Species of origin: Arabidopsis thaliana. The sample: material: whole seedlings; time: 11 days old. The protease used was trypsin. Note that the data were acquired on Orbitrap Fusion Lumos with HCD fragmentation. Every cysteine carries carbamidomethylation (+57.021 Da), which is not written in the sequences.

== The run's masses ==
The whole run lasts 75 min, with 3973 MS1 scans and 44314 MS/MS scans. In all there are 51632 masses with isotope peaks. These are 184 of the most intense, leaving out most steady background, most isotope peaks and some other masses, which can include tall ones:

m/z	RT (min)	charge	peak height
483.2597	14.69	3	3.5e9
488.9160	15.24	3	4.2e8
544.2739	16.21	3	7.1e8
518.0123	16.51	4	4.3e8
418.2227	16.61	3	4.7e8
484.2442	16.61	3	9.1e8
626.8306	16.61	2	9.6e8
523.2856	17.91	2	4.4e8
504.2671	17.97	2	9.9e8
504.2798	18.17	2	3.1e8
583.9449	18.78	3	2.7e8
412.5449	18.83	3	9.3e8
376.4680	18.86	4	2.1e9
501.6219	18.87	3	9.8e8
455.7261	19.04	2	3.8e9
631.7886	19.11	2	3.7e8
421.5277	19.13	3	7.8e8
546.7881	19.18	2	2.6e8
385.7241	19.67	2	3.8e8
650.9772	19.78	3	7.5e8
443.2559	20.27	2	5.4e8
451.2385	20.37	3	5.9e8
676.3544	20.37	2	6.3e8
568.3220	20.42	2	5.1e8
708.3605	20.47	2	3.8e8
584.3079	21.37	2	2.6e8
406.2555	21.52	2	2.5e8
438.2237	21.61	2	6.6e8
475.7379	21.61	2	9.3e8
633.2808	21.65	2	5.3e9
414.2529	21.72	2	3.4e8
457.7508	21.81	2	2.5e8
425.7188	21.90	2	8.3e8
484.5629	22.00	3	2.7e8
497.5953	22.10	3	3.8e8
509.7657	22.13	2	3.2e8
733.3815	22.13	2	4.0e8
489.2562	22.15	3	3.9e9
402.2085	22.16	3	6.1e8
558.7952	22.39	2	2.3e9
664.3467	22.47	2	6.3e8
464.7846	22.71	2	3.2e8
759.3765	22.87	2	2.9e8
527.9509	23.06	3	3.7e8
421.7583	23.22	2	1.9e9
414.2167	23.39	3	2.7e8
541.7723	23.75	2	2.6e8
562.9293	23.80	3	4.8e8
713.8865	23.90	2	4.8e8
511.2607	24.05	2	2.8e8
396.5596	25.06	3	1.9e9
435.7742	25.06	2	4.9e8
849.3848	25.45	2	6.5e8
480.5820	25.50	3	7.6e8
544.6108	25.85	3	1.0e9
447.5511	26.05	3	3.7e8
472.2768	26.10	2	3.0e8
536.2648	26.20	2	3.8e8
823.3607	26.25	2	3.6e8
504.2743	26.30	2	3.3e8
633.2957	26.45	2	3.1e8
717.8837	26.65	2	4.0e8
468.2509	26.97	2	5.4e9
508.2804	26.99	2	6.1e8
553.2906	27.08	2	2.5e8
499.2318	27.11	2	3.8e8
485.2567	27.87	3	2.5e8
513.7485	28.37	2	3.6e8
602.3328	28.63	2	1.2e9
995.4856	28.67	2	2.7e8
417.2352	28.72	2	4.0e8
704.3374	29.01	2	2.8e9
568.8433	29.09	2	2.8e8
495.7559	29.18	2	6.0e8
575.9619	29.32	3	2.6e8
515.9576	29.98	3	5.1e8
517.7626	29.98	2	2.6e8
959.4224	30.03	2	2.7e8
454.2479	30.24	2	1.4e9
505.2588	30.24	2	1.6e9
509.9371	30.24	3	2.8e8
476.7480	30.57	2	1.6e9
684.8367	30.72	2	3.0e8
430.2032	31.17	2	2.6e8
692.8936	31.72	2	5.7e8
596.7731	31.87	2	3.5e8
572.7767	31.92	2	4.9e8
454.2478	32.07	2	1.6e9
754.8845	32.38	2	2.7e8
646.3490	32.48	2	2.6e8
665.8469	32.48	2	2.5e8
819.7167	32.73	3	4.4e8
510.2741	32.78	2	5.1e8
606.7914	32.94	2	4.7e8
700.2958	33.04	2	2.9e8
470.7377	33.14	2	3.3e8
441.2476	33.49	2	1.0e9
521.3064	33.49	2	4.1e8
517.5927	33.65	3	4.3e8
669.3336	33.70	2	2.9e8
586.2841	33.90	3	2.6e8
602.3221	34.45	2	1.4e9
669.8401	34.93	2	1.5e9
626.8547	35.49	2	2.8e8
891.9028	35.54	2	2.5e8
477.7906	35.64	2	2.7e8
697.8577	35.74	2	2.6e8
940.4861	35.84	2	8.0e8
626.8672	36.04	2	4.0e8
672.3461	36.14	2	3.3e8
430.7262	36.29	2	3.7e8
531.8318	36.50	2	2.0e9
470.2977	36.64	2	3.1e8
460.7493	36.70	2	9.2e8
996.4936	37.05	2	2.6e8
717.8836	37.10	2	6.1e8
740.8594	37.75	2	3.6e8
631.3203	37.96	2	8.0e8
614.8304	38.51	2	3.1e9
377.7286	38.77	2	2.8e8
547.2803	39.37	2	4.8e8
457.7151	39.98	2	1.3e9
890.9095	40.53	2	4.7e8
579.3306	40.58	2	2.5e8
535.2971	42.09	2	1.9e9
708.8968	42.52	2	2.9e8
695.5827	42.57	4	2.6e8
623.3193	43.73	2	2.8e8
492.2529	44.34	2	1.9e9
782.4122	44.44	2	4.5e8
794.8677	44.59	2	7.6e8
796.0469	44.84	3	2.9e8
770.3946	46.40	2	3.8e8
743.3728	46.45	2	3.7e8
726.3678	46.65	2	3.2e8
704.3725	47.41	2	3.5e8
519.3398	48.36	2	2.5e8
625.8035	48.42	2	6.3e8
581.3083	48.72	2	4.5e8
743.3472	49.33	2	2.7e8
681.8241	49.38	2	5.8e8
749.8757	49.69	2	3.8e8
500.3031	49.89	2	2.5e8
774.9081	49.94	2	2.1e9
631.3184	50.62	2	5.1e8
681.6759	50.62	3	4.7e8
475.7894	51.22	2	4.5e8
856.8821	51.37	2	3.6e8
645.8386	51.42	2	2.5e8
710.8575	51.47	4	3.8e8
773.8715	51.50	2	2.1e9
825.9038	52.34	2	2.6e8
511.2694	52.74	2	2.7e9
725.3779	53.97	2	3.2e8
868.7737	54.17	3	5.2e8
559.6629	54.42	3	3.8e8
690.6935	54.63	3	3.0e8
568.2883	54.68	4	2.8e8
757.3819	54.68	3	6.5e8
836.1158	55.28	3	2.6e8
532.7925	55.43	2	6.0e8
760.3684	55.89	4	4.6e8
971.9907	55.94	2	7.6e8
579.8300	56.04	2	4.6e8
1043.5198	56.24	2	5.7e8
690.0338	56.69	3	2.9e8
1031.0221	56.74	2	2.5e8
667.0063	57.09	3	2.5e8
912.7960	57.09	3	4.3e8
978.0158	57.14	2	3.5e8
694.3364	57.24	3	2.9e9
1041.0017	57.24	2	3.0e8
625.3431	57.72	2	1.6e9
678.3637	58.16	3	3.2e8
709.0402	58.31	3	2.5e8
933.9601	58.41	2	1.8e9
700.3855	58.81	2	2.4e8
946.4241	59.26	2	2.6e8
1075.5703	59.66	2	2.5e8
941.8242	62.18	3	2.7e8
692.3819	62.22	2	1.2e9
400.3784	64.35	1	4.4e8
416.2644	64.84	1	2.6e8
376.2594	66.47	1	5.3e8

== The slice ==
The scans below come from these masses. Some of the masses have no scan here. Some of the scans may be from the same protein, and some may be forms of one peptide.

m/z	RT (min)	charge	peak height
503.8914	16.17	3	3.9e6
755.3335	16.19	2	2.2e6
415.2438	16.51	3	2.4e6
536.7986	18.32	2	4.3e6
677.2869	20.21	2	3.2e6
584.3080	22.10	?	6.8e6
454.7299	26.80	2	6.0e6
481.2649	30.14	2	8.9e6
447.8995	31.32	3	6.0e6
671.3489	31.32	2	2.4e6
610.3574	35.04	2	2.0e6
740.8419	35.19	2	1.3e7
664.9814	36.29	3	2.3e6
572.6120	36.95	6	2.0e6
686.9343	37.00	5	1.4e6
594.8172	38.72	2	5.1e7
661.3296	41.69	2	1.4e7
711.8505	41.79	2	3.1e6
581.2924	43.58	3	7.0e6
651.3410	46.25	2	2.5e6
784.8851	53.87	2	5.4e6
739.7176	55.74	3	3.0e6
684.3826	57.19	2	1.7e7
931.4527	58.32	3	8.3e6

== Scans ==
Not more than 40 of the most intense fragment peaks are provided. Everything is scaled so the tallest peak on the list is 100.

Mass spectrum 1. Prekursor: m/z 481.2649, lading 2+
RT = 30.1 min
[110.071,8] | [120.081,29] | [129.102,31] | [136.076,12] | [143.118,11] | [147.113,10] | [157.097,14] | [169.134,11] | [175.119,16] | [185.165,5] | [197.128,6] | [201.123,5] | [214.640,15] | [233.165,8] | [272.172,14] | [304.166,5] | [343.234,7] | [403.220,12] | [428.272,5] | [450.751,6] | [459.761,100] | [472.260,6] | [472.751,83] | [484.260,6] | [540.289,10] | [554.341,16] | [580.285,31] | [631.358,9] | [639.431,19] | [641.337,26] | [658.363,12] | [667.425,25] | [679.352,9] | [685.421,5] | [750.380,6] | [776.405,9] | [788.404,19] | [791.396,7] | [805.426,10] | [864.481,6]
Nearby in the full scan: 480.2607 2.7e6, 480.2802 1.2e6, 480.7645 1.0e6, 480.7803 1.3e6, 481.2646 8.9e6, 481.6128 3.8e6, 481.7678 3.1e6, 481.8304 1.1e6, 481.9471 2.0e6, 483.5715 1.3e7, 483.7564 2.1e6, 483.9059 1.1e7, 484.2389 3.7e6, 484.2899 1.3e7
Ion assignments: y_1 = 175.119, y_2 = 272.172, y_3 = 428.272, y_5 = 658.363, y_6 = 805.426, y_6^2 = 403.220, b_1 = 157.097, b_2 = 304.166, y_4-NH3 = 540.289, y_5-NH3 = 641.337, y_6-NH3 = 788.404, a_1 = 129.102, prec-H2O^2 = 472.260, prec-NH3^2 = 472.751, immonium F = 120.081
Plausible peptides:
1. [+43.0058]-LFTERPR, 90%

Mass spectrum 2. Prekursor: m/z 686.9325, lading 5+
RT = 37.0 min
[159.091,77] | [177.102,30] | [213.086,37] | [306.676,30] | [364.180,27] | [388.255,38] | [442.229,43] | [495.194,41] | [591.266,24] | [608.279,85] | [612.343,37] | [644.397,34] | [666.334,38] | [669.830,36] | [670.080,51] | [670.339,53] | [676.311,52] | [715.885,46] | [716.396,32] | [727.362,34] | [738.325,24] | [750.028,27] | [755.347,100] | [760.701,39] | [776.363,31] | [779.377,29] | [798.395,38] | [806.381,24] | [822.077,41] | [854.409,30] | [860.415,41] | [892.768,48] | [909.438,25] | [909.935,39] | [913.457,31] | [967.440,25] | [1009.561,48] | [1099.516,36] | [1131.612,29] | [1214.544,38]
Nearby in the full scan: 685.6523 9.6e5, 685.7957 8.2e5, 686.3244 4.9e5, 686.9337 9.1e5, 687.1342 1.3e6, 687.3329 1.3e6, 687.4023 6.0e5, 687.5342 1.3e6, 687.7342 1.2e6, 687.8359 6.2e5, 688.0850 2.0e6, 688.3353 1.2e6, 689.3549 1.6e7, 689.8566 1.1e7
Ion assignments: y_4 = 388.255, y_6 = 612.343, y_6^2 = 306.676, y_8 = 913.457, y_10 = 1099.516, y_11 = 1214.544, y_12^2 = 676.311, y_14^2 = 776.363, y_16^2 = 854.409, y_21^3 = 760.701, y_23^3 = 822.077, y_24^3 = 860.415, y_25^3 = 892.768, b_4 = 495.194, b_5 = 608.279, b_6 = 755.347, b_14^2 = 798.395, y_17-H2O^2 = 909.438, b_6-NH3 = 738.325, int(PD) = 213.086, immonium W = 159.091, y_17-H2O^2+i = 909.935
Plausible peptides:
1. NENHLFPDAIGHHIQGVTVHDGEWDSHGALK, 50%
2. NENHLFPDAIGHHIQGVTVHDGEWDSHGAIK, 50%

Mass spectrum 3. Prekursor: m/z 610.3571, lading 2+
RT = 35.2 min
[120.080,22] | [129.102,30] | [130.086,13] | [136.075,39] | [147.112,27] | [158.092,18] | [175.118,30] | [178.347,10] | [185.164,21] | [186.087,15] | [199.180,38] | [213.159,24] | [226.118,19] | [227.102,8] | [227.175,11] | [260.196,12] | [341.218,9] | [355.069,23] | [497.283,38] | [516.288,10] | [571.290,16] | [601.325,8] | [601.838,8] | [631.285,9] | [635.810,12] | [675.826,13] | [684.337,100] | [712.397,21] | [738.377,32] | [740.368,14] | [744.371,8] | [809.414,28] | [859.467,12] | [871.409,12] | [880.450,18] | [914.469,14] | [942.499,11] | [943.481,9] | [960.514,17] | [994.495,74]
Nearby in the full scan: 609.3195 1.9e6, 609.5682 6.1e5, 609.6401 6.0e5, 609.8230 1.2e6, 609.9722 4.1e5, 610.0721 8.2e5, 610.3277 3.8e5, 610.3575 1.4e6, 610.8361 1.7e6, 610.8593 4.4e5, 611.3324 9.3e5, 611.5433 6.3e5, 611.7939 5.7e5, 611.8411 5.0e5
Ion assignments: y_1 = 147.112, y_2 = 260.196, b_6 = 712.397, b_7 = 859.467, b_8 = 960.514, y_1-H2O = 129.102, y_1-NH3 = 130.086, b_8-H2O = 942.499, b_8-NH3 = 943.481, prec-NH3^2 = 601.838, immonium F = 120.080
Plausible peptides:
1. RIEAIEFTIK, 90%
Probably co-isolated: IINAASFTVER, 2+, precursor 610.84. Ions: y_1 = 175.118, b_2 = 227.175, b_3 = 341.218, y_6 = 738.377, y_7 = 809.414, y_8 = 880.450, y_9 = 994.495

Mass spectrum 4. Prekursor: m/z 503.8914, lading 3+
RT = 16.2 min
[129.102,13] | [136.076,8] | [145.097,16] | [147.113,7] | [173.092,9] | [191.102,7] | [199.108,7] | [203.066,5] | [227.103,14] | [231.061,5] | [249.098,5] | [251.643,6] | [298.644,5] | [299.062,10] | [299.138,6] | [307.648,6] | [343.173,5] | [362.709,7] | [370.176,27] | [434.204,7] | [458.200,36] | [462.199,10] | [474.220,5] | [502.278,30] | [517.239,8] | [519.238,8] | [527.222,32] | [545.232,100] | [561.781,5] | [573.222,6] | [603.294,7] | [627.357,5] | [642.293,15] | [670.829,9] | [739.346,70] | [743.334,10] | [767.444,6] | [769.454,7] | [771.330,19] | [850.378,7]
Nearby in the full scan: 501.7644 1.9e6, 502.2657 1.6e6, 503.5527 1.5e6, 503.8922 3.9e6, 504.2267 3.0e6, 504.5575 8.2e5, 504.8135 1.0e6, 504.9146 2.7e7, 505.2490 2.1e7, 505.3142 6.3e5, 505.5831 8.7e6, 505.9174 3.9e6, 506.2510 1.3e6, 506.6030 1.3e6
Ion assignments: y_1 = 147.113, y_6 = 739.346, y_6^2 = 370.176, b_3 = 343.173, b_4 = 458.200, b_5 = 545.232, b_7 = 771.330, y_1-H2O = 129.102, y_8-H2O^2 = 474.220, b_5-H2O = 527.222, b_8-H2O = 850.378, a_5 = 517.239, a_7 = 743.334, int(PE-CO) = 199.108, int(DS) = 203.066, int(PE) = 227.103, int(DD) = 231.061, int(PSN) = 299.138, int(PSNY) = 462.199, immonium Y = 136.076
Plausible peptides:
1. RADDSPEPSNYMK, 99%

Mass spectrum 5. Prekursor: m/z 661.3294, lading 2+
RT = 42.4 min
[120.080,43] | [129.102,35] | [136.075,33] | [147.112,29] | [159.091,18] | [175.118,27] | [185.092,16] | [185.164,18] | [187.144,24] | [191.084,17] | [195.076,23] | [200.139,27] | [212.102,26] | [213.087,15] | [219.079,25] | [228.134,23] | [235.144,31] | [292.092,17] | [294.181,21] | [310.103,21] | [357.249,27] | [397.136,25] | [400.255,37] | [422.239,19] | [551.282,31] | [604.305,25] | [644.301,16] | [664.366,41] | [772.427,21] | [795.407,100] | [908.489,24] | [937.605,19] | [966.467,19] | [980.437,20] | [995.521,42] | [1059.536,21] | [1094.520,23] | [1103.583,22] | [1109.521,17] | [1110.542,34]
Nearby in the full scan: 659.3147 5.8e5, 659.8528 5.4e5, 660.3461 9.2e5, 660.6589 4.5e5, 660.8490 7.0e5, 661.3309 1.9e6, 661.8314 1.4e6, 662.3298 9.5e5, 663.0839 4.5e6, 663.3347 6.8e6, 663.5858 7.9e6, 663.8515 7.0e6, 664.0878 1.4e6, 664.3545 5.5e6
Ion assignments: y_1 = 147.112, y_2 = 294.181, y_3 = 422.239, y_4 = 551.282, y_5 = 664.366, y_6 = 795.407, y_7 = 908.489, y_8 = 995.521, y_9 = 1110.542, y_10^2 = 604.305, b_2 = 212.102, y_1-H2O = 129.102, b_2-NH3 = 195.076, b_3-NH3 = 310.103, b_4-NH3 = 397.136, int(PD-CO) = 185.092, int(PD) = 213.087, immonium F = 120.080
Plausible peptides:
1. NPDSIMLEQFK, 99%

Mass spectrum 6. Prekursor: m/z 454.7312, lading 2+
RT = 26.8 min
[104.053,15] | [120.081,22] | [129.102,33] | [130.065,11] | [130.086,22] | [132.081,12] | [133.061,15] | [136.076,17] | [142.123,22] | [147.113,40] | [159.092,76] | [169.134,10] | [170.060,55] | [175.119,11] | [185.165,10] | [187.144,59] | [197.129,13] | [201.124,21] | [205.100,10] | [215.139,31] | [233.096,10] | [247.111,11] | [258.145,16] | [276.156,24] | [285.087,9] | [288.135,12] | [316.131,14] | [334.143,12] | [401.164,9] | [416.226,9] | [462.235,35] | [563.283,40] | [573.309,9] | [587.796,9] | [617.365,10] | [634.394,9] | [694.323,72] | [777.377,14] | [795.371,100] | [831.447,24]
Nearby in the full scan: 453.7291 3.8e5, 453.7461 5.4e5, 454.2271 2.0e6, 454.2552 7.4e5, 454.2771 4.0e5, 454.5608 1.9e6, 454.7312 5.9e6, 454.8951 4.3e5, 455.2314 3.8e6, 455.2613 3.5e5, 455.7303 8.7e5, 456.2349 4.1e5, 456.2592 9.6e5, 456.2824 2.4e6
Ion assignments: y_1 = 147.113, y_2 = 276.156, y_3 = 462.235, y_4 = 563.283, y_5 = 694.323, y_6 = 795.371, b_2 = 215.139, y_1-H2O = 129.102, y_1-NH3 = 130.086, y_2-H2O = 258.145, b_2-H2O = 197.129, a_2 = 187.144, int(TM-CO) = 205.100, int(TM) = 233.096, int(TW) = 288.135, int(WE) = 316.131, int(TMT) = 334.143, immonium M = 104.053, immonium W = 159.092
Plausible peptides:
1. ITMTWEK, 99%

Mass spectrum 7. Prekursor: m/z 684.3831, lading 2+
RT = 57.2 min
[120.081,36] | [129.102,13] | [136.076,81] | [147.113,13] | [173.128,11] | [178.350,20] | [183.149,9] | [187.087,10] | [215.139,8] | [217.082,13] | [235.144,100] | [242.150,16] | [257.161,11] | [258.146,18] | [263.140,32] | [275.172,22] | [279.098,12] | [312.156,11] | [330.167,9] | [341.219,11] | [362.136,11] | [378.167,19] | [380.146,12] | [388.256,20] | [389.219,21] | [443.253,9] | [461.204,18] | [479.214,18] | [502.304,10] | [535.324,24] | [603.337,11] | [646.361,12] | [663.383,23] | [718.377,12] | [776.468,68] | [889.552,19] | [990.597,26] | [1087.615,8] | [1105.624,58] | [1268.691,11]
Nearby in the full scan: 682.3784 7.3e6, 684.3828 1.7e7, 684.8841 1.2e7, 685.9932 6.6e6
Ion assignments: y_1 = 147.113, y_2 = 275.172, y_3 = 388.256, y_4 = 535.324, y_5 = 663.383, y_6 = 776.468, y_7 = 889.552, y_8 = 990.597, y_9 = 1105.624, y_10 = 1268.691, b_2 = 263.140, b_3 = 378.167, b_4 = 479.214, y_1-H2O = 129.102, y_2-H2O = 257.161, y_2-NH3 = 258.146, y_5-NH3 = 646.361, y_9-H2O = 1087.615, b_4-H2O = 461.204, a_2 = 235.144, int(TI) = 215.139, int(DT) = 217.082, int(LQ) = 242.150, int(YD) = 279.098, int(DTI-H2O) = 312.156, int(DTI) = 330.167, int(YDT-H2O) = 362.136, int(YDT) = 380.146, int(LQF) = 389.219, int(DTIL) = 443.253, int(ILQF) = 502.304, immonium F = 120.081, immonium Y = 136.076
Plausible peptides:
1. VYDTILQFIQK, 99%

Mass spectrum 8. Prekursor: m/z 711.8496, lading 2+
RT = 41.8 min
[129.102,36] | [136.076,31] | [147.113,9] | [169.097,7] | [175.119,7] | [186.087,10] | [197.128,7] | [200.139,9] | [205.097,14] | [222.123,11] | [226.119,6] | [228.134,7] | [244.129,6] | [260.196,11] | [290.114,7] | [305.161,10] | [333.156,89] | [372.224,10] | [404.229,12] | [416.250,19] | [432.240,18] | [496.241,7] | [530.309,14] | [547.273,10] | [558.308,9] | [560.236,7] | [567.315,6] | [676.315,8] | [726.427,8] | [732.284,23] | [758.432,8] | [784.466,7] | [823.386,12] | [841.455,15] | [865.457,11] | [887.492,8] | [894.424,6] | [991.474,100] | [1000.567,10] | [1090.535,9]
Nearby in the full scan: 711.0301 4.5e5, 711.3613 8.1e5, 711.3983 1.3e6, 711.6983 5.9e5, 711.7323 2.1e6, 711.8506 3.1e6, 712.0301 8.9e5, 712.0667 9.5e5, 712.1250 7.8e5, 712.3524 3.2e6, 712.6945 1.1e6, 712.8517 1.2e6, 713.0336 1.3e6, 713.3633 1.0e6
Ion assignments: y_1 = 147.113, y_2 = 260.196, y_5 = 547.273, y_6 = 676.315, y_7 = 823.386, y_8 = 894.424, y_9 = 991.474, y_9^2 = 496.241, y_10 = 1090.535, b_2 = 205.097, b_3 = 333.156, y_1-H2O = 129.102, a_3 = 305.161, int(PA) = 169.097, int(GQ) = 186.087, int(VP) = 197.128, int(QV-CO) = 200.139, int(QV) = 228.134, int(PAFED) = 560.236
Plausible peptides:
1. FGQVPAFEDGDLK, 99%

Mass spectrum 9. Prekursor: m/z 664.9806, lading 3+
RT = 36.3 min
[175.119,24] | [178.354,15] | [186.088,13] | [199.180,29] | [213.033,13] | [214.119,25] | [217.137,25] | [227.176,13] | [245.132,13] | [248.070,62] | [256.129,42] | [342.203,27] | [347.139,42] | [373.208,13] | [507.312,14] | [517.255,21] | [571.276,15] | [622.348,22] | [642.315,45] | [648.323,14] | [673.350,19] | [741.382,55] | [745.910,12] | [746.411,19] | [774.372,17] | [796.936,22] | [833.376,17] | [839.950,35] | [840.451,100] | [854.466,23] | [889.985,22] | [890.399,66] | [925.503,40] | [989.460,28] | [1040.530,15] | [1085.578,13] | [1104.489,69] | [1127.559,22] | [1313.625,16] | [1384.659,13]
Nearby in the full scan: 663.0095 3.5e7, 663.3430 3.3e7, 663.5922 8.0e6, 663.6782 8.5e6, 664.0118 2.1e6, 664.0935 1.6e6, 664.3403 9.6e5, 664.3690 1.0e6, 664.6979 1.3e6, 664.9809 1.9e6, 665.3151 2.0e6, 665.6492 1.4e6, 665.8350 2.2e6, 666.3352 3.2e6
Ion assignments: y_1 = 175.119, y_4 = 571.276, y_5 = 642.315, y_6 = 741.382, y_7 = 854.466, y_8 = 925.503, y_9 = 1040.530, y_10 = 1127.559, y_12 = 1313.625, y_13 = 1384.659, y_14^2 = 774.372, b_2 = 248.070, b_3 = 347.139
Plausible peptides:
1. SCVVYAGESDAIVAQMHR, 99%
Probably co-isolated: ILDVGCGVGGPMR, 2+, precursor 665.83. Ions: b_2 = 227.176, b_3 = 342.203, y_5 = 517.255, y_8 = 833.376, y_9 = 890.399, y_10 = 989.460, y_11 = 1104.489

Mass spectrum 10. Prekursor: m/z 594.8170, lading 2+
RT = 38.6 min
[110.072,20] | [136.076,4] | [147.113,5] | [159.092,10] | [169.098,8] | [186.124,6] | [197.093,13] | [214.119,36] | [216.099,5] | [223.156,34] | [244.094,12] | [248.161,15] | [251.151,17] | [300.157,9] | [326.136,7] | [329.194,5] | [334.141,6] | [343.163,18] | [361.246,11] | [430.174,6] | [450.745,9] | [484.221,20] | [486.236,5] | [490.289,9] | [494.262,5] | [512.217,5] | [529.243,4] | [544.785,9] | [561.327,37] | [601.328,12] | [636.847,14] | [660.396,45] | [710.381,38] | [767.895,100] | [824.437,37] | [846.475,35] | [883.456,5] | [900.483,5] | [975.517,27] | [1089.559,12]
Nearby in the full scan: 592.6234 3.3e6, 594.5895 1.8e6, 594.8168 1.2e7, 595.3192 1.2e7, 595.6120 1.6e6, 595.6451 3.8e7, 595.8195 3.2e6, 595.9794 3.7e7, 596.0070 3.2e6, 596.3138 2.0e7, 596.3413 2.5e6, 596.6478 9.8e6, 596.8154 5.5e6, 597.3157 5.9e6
Ion assignments: y_1 = 147.113, y_2 = 248.161, y_3 = 361.246, y_4 = 490.289, y_5 = 561.327, y_6 = 660.396, y_7 = 846.475, y_8 = 975.517, y_9 = 1089.559, b_2 = 214.119, b_3 = 343.163, b_4 = 529.243, b_2-NH3 = 197.093, b_3-NH3 = 326.136, b_4-NH3 = 512.217, a_2 = 186.124, int(NE-CO) = 216.099, int(NE) = 244.094, int(VAE) = 300.157, int(NEW) = 430.174, int(EWVA) = 486.236, immonium W = 159.092
Plausible peptides:
1. VNEWVAEITK, 99%

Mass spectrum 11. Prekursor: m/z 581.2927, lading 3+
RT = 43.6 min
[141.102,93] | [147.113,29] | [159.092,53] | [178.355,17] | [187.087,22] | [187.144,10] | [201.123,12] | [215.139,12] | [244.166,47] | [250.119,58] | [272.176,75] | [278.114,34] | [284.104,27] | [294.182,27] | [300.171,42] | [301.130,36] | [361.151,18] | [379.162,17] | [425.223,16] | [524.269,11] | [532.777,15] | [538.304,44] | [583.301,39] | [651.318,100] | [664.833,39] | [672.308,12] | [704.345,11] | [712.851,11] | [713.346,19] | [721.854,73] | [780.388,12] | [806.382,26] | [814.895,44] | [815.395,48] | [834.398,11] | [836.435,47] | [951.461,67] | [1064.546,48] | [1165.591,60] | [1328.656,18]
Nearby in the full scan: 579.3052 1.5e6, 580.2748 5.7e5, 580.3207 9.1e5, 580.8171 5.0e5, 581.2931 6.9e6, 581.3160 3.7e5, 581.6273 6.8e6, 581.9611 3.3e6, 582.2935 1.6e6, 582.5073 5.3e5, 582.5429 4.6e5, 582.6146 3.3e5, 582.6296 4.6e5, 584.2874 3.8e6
Ion assignments: y_1 = 147.113, y_2 = 294.182, y_3 = 425.223, y_5 = 651.318, y_7 = 836.435, y_8 = 951.461, y_9 = 1064.546, y_9^2 = 532.777, y_10 = 1165.591, y_10^2 = 583.301, y_11 = 1328.656, y_11^2 = 664.833, y_12^2 = 721.854, y_13^2 = 814.895, b_2 = 300.171, y_9-NH3^2 = 524.269, y_12-H2O^2 = 712.851, y_12-NH3^2 = 713.346, y_13-NH3^2 = 806.382, a_2 = 272.176, int(TL-CO) = 187.144, int(TL) = 215.139, int(NY-CO) = 250.119, int(NY) = 278.114, int(WN) = 301.130, int(NYT-H2O) = 361.151, int(NYT) = 379.162, immonium W = 159.092, y_13^2+i = 815.395
Plausible peptides:
1. IWNYTLDGKPEMFK, 99%

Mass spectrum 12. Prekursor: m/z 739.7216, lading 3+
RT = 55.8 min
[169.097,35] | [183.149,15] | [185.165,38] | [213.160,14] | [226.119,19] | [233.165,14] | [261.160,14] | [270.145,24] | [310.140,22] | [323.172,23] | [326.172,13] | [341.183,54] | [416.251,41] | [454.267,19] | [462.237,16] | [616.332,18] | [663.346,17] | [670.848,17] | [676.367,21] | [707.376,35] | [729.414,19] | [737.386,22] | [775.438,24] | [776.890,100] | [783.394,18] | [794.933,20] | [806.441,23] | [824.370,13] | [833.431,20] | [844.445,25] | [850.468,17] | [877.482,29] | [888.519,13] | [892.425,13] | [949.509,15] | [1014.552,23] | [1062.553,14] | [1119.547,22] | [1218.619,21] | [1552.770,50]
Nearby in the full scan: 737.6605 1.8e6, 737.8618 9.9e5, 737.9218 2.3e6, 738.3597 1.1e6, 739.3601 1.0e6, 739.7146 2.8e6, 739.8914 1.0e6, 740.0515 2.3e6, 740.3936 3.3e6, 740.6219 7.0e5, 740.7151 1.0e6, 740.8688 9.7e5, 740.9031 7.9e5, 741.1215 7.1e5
Ion assignments: no ion series assigned
Plausible peptides: none found

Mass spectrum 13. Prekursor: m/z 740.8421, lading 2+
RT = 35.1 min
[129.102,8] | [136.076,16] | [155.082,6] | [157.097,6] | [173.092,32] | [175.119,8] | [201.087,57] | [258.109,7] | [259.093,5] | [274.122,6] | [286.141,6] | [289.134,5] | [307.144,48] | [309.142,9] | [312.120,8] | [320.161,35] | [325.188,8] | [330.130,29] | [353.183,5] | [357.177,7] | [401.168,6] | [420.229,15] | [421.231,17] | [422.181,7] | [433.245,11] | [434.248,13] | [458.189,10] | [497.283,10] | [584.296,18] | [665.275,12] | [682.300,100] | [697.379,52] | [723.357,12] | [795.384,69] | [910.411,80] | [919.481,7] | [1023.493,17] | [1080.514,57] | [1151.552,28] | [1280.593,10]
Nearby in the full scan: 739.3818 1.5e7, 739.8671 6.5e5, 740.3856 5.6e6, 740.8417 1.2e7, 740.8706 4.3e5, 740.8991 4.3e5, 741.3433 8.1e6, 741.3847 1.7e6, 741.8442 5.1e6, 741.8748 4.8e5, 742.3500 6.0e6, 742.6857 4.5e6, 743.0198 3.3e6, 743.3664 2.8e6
Ion assignments: no ion series assigned
Plausible peptides: unknown

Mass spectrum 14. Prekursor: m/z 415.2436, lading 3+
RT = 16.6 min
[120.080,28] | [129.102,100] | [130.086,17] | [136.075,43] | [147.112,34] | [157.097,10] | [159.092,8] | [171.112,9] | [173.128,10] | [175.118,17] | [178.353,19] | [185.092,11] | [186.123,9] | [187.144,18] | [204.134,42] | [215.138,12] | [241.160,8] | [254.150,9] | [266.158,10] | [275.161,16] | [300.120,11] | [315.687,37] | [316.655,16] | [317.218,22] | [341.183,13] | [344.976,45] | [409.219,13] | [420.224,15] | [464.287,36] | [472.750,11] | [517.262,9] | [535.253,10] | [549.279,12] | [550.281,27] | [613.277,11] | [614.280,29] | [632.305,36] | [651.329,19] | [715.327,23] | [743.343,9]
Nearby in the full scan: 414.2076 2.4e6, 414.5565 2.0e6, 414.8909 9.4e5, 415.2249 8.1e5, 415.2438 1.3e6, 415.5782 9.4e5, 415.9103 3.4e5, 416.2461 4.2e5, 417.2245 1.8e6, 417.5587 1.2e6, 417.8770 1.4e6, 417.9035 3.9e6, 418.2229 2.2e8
Ion assignments: y_1 = 147.112, y_2 = 204.134, y_3 = 317.218, y_4 = 464.287, b_2 = 266.158, b_6^2 = 341.183, y_1-H2O = 129.102, y_1-NH3 = 130.086, y_2-H2O = 186.123, immonium F = 120.080
Plausible peptides:
1. KHTVQSVFLGK, 99%

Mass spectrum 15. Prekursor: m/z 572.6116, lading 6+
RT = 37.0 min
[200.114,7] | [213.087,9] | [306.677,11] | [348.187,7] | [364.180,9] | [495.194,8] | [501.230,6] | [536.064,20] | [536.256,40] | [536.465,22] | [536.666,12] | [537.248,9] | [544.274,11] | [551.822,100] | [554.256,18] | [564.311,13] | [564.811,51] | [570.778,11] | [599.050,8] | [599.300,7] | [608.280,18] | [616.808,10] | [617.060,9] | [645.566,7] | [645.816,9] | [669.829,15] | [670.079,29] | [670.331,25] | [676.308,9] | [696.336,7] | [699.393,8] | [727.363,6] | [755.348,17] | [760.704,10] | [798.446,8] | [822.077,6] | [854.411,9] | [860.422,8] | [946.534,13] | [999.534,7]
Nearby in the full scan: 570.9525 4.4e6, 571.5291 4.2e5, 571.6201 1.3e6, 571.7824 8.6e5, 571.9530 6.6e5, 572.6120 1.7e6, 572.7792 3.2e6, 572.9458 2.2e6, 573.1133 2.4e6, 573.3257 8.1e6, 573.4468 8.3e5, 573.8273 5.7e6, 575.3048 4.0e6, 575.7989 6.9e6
Ion assignments: y_6^2 = 306.677, y_7 = 727.363, y_12^2 = 676.308, y_16^2 = 854.411, y_21^3 = 760.704, y_23^3 = 822.077, y_24^3 = 860.422, b_4 = 495.194, b_5 = 608.280, b_6 = 755.348
Plausible peptides:
1. NENHLFPDAIGHHIQGVTVHDGEWDSHGALK, 45%
2. NENHLFPDAIGHHIQGVTVHDGEWDSHGAIK, 45%

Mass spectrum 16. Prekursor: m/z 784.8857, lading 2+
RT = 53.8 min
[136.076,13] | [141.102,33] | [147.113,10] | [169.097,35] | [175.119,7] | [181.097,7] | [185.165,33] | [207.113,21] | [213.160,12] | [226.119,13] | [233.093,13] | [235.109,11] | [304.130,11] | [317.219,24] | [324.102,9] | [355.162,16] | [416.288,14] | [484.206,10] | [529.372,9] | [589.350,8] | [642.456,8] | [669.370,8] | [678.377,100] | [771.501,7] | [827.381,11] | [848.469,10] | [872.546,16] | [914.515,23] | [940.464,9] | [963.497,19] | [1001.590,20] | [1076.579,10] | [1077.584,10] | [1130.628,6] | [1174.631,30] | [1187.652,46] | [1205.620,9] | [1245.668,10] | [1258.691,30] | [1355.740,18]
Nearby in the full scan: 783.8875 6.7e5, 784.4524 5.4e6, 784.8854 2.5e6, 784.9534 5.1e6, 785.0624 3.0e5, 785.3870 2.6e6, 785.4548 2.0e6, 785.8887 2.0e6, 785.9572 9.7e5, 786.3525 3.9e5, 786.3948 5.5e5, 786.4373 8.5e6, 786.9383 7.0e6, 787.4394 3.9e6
Ion assignments: y_1 = 175.119, y_5 = 589.350, y_8 = 914.515, y_9 = 1077.584, y_10 = 1174.631, y_11 = 1245.668, b_2 = 324.102, immonium Y = 136.076
Plausible peptides:
1. YCAPYPIDMAIVR, 99%
Probably co-isolated: LVPAGEETELLVGLK, 2+, precursor 784.45. Ions: y_1 = 147.113, b_2 = 213.160, y_3 = 317.219, y_4 = 416.288, y_5 = 529.372, y_6 = 642.456, y_7 = 771.501, y_8 = 872.546, y_9 = 1001.590, y_10 = 1130.628, y_11 = 1187.652, y_12 = 1258.691, y_13 = 1355.740

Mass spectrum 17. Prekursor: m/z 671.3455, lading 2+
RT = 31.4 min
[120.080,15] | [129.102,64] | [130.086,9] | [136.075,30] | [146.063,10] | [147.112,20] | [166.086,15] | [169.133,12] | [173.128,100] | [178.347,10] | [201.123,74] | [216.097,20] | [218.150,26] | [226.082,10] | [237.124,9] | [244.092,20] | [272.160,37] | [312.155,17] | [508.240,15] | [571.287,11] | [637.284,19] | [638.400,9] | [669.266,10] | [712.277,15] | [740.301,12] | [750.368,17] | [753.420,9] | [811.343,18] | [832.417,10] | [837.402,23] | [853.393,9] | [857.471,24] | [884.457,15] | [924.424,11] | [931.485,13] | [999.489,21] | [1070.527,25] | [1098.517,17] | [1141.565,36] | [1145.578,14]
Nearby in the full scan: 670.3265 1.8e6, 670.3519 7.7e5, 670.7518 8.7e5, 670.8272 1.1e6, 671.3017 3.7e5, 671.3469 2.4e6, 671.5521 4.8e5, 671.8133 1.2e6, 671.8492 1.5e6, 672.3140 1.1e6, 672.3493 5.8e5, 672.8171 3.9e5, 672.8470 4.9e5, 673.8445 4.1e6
Ion assignments: y_2 = 218.150, y_6 = 638.400, y_7 = 753.420, y_8 = 884.457, y_9 = 999.489, y_10 = 1070.527, y_11 = 1141.565, y_11^2 = 571.287, b_2 = 201.123, b_3 = 272.160, a_2 = 173.128
Plausible peptides:
1. SLAADMDAHVLKA, 99%
Probably co-isolated: NENFSIETMEK, 2+, precursor 671.30. Ions: y_1 = 147.112, b_2 = 244.092, y_4 = 508.240, y_5 = 637.284, y_6 = 750.368, y_7 = 837.402, y_9 = 1098.517

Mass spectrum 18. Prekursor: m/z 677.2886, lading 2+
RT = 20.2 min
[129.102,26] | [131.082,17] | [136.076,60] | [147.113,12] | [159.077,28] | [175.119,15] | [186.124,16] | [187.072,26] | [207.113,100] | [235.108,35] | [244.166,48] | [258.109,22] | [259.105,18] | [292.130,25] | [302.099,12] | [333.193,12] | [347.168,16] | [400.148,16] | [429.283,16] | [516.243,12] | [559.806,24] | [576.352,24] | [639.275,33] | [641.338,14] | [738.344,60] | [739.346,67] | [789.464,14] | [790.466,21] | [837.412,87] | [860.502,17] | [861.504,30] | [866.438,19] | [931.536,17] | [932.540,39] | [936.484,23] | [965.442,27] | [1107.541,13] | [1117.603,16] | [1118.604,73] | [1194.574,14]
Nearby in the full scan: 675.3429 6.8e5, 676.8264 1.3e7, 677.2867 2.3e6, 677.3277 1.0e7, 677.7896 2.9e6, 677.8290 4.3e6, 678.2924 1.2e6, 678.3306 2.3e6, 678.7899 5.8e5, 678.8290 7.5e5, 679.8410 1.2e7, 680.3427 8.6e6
Ion assignments: y_1 = 147.113, y_6 = 739.346, y_8 = 965.442, b_2 = 187.072, b_3 = 302.099, y_1-H2O = 129.102, a_2 = 159.077, immonium Y = 136.076
Plausible peptides:
1. ADDSPEPSNYMK, 90%
Probably co-isolated: SASGNVVVYEGDR, 2+, precursor 676.83. Ions: y_1 = 175.119, y_3 = 347.168, b_6 = 516.243, y_5 = 639.275, y_6 = 738.344, y_7 = 837.412, y_8 = 936.484, y_10 = 1107.541, y_11 = 1194.574

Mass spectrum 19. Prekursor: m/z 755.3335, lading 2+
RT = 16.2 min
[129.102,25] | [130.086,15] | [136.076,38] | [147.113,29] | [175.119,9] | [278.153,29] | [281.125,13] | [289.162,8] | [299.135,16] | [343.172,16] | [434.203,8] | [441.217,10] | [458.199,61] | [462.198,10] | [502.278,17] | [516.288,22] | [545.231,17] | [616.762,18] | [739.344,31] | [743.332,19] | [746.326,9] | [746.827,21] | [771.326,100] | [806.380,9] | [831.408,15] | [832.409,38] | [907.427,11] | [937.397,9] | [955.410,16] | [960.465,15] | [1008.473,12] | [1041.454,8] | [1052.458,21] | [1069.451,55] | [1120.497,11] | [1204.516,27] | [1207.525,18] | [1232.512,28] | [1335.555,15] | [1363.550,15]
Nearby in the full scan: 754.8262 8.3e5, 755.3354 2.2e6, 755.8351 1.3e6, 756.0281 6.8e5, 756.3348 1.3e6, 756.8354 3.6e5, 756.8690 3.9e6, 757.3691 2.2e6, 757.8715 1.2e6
Same neutral mass as scan 4, at another charge and at about the same time. Recurring here: scan 4's b_3, b_4, b_5, b_7, y_1 and y_6.
Ion assignments: y_1 = 147.113, y_2 = 278.153, y_3 = 441.217, y_6 = 739.344, b_3 = 343.172, b_4 = 458.199, b_5 = 545.231, b_7 = 771.326, b_9 = 955.410, b_10 = 1069.451, b_11 = 1232.512, b_11^2 = 616.762, b_12 = 1363.550, y_1-H2O = 129.102, y_1-NH3 = 130.086, y_12-H2O = 1335.555, b_9-H2O = 937.397, a_7 = 743.332, a_10 = 1041.454, a_11 = 1204.516, prec-H2O^2 = 746.326, prec-NH3^2 = 746.827, int(PSN-H2O) = 281.125, int(PSN) = 299.135, int(PSNY) = 462.198, immonium Y = 136.076
Plausible peptides:
1. RADDSPEPSNYMK, 99%

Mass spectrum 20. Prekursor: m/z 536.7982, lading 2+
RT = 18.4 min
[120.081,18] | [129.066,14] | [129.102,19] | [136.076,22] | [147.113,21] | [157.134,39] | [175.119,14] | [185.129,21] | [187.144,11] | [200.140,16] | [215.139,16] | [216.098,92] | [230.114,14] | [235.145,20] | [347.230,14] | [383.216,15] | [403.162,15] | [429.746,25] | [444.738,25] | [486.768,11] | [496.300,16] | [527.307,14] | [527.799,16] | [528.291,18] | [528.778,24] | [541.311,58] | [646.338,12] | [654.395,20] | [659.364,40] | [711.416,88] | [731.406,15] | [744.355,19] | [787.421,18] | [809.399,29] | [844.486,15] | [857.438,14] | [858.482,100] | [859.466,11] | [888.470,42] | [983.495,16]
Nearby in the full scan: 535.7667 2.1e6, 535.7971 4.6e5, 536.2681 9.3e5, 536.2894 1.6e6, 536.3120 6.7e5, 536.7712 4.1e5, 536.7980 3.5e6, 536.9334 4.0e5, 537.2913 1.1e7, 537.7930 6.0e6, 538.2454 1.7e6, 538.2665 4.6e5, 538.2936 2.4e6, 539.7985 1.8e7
Ion assignments: y_1 = 175.119, y_3 = 383.216, y_4 = 496.300, y_5 = 659.364, y_6 = 787.421, y_7 = 888.470, y_7^2 = 444.738, b_2 = 185.129, a_2 = 157.134, prec-H2O^2 = 527.799, prec-NH3^2 = 528.291, immonium Y = 136.076
Plausible peptides:
1. AITQYIAHR, 99%
Probably co-isolated: TNFGIGHSIK, 2+, precursor 537.29. Ions: y_1 = 147.113, b_2 = 216.098, y_3 = 347.230, y_5 = 541.311, y_6 = 654.395, y_7 = 711.416, y_8 = 858.482

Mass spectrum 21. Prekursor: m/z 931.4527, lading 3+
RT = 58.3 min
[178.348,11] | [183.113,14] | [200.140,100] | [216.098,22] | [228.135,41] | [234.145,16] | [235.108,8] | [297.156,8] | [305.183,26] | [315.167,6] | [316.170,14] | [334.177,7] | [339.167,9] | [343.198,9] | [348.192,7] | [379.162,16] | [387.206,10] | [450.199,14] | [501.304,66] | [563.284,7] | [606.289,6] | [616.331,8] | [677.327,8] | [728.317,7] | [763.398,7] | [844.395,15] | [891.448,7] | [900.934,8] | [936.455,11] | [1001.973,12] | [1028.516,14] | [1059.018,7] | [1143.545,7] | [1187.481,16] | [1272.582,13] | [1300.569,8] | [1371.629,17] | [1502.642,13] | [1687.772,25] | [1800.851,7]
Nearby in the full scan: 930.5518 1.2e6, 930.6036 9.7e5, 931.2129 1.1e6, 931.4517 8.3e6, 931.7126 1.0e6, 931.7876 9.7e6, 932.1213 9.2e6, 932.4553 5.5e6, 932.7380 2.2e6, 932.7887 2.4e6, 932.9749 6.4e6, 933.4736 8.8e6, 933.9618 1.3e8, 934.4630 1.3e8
Ion assignments: y_2 = 234.145, y_3 = 305.183, y_5 = 501.304, y_6 = 616.331, y_7 = 763.398, y_9 = 1028.516, y_10 = 1143.545, y_11 = 1272.582, y_15 = 1687.772, y_15^2 = 844.395, y_16 = 1800.851, y_16^2 = 900.934, y_17^2 = 936.455, y_18^2 = 1001.973, b_2 = 228.135, b_3 = 315.167, b_5 = 606.289, b_6 = 677.327, b_3-H2O = 297.156, a_2 = 200.140, int(SQ) = 216.098, int(YA) = 235.108, int(AIM) = 316.170, int(YAI) = 348.192, int(SQY) = 379.162, int(AIMA) = 387.206, int(SQYA) = 450.199
Plausible peptides:
1. NISQYAIMAIGMQVEDHQFDPVASK, 99%

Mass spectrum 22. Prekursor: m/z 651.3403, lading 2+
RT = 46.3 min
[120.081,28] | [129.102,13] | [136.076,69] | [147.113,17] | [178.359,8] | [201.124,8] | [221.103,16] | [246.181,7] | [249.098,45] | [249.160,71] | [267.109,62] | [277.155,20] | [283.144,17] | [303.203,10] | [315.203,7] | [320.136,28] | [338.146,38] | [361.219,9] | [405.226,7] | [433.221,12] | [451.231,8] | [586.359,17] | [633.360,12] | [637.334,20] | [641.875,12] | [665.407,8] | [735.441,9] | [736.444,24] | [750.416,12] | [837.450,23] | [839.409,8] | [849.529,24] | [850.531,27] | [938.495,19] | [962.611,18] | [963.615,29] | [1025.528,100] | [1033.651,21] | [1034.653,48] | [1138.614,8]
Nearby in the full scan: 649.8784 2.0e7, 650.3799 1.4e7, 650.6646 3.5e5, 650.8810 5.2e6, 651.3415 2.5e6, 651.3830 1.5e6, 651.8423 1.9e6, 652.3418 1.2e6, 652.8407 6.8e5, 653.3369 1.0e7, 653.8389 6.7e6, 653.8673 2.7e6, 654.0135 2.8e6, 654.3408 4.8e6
Ion assignments: y_3 = 361.219, y_5 = 637.334, y_6 = 750.416, y_7 = 837.450, y_8 = 938.495, y_9 = 1025.528, y_10 = 1138.614, b_2 = 277.155, a_2 = 249.160, int(LS) = 201.124, immonium F = 120.081, immonium Y = 136.076
Plausible peptides:
1. YLSTSLFESVR, 99%
Probably co-isolated: EHALLAFTLGVK, 2+, precursor 649.88. Ions: y_1 = 147.113, y_2 = 246.181, b_2 = 267.109, y_3 = 303.203, b_3 = 338.146, b_4 = 451.231, y_7 = 735.441

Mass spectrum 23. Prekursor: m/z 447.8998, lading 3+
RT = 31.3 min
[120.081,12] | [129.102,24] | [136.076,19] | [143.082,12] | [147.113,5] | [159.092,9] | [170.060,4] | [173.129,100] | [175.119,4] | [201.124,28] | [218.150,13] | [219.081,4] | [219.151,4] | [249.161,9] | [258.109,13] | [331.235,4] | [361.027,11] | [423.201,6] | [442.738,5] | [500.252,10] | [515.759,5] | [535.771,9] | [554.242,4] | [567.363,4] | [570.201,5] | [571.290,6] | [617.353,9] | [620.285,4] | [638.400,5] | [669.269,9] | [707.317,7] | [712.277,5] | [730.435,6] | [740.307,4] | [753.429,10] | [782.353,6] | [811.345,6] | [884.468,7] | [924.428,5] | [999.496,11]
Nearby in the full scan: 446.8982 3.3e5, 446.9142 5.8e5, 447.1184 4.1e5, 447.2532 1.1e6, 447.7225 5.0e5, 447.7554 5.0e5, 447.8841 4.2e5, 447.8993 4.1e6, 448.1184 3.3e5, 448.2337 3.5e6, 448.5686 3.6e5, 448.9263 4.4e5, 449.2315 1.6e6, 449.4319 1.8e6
The same neutral mass as scan 17, at another charge and at about the same time. Shared peaks include that scan's b_2, y_2, y_6, y_7, y_8, y_9 and y_11^2.
Ion assignments: y_2 = 218.150, y_3 = 331.235, y_5 = 567.363, y_6 = 638.400, y_7 = 753.429, y_8 = 884.468, y_8^2 = 442.738, y_9 = 999.496, y_9^2 = 500.252, y_10^2 = 535.771, y_11^2 = 571.290, b_2 = 201.124, a_2 = 173.129, int(AA) = 143.082, int(AAD) = 258.109, int(DAHV) = 423.201
Plausible peptides:
1. SLAADMDAHVLKA, 99%

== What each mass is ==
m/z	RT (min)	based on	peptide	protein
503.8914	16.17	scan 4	RADDSPEPSNYMK	AT4g14060/dl3070w (O23267)
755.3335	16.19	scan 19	RADDSPEPSNYMK	AT4g14060/dl3070w (O23267)
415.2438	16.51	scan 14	KHTVQSVFLGK	At5g01750
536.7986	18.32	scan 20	AITQYIAHR	GSTF2 (or a close relative)
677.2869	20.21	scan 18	ADDSPEPSNYMK	AT4g14060/dl3070w (O23267)
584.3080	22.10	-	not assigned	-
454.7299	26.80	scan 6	ITMTWEK	AT4g14060/dl3070w (O23267)
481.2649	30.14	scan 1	[+43.0058]-LFTERPR	GSTF2 (or a close relative)
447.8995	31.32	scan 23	SLAADMDAHVLKA	AT4g14060/dl3070w (O23267)
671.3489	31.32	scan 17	SLAADMDAHVLKA	AT4g14060/dl3070w (O23267)
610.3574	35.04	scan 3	RIEAIEFTIK	peroxidase (A0A7G2EJ28) (or a close relative)
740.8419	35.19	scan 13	not assigned	-
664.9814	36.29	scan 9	SCVVYAGESDAIVAQMHR	At5g01750
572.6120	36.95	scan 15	NENHLFPDAIGHHIQGVTVHDGEWDSHGALK (I or L uncertain)	AT4g14060/dl3070w (O23267)
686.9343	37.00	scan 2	NENHLFPDAIGHHIQGVTVHDGEWDSHGALK (I or L uncertain)	AT4g14060/dl3070w (O23267)
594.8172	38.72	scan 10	VNEWVAEITK	GSTF2 (or a close relative)
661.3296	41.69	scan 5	NPDSIMLEQFK	CYSD1
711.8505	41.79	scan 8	FGQVPAFEDGDLK	GSTF2 (or a close relative)
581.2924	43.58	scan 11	IWNYTLDGKPEMFK	AT4g14060/dl3070w (O23267)
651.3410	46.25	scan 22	YLSTSLFESVR	CYSD1
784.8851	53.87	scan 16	YCAPYPIDMAIVR	At5g01750
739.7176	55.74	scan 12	not assigned	-
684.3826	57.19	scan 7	VYDTILQFIQK	AT4g14060/dl3070w (O23267)
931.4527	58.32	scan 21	NISQYAIMAIGMQVEDHQFDPVASK	GSTF2

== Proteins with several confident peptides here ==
- Scans 1, 8, 10, 20 and 21: 5 peptides of Glutathione S-transferase F2 (GSTF2, P46422). These scans cover residues 52-64, 70-78, 93-117 and 188-204 of its 212 residues. 4 of the peptides could also come from a close relative.
- Scans 2, 4, 6, 7, 11, 15, 17, 18, 19 and 23: 7 peptides of AT4g14060/dl3070w (dl3070w, O23267). These scans cover residues 26-70, 97-107, 116-135 and 139-151 of its 151 residues.
- Scans 5 and 22: 2 peptides of Bifunctional L-3-cyanoalanine synthase/cysteine synthase D1 (CYSD1, Q9S6Z7). These scans cover residues 142-152 and 305-315 of its 324 residues.
- Scans 9, 14 and 16: 3 peptides of Protein LURP-one-related 15 (At5g01750, Q9LZX1). These scans cover residues 32-44 and 156-184 of its 217 residues.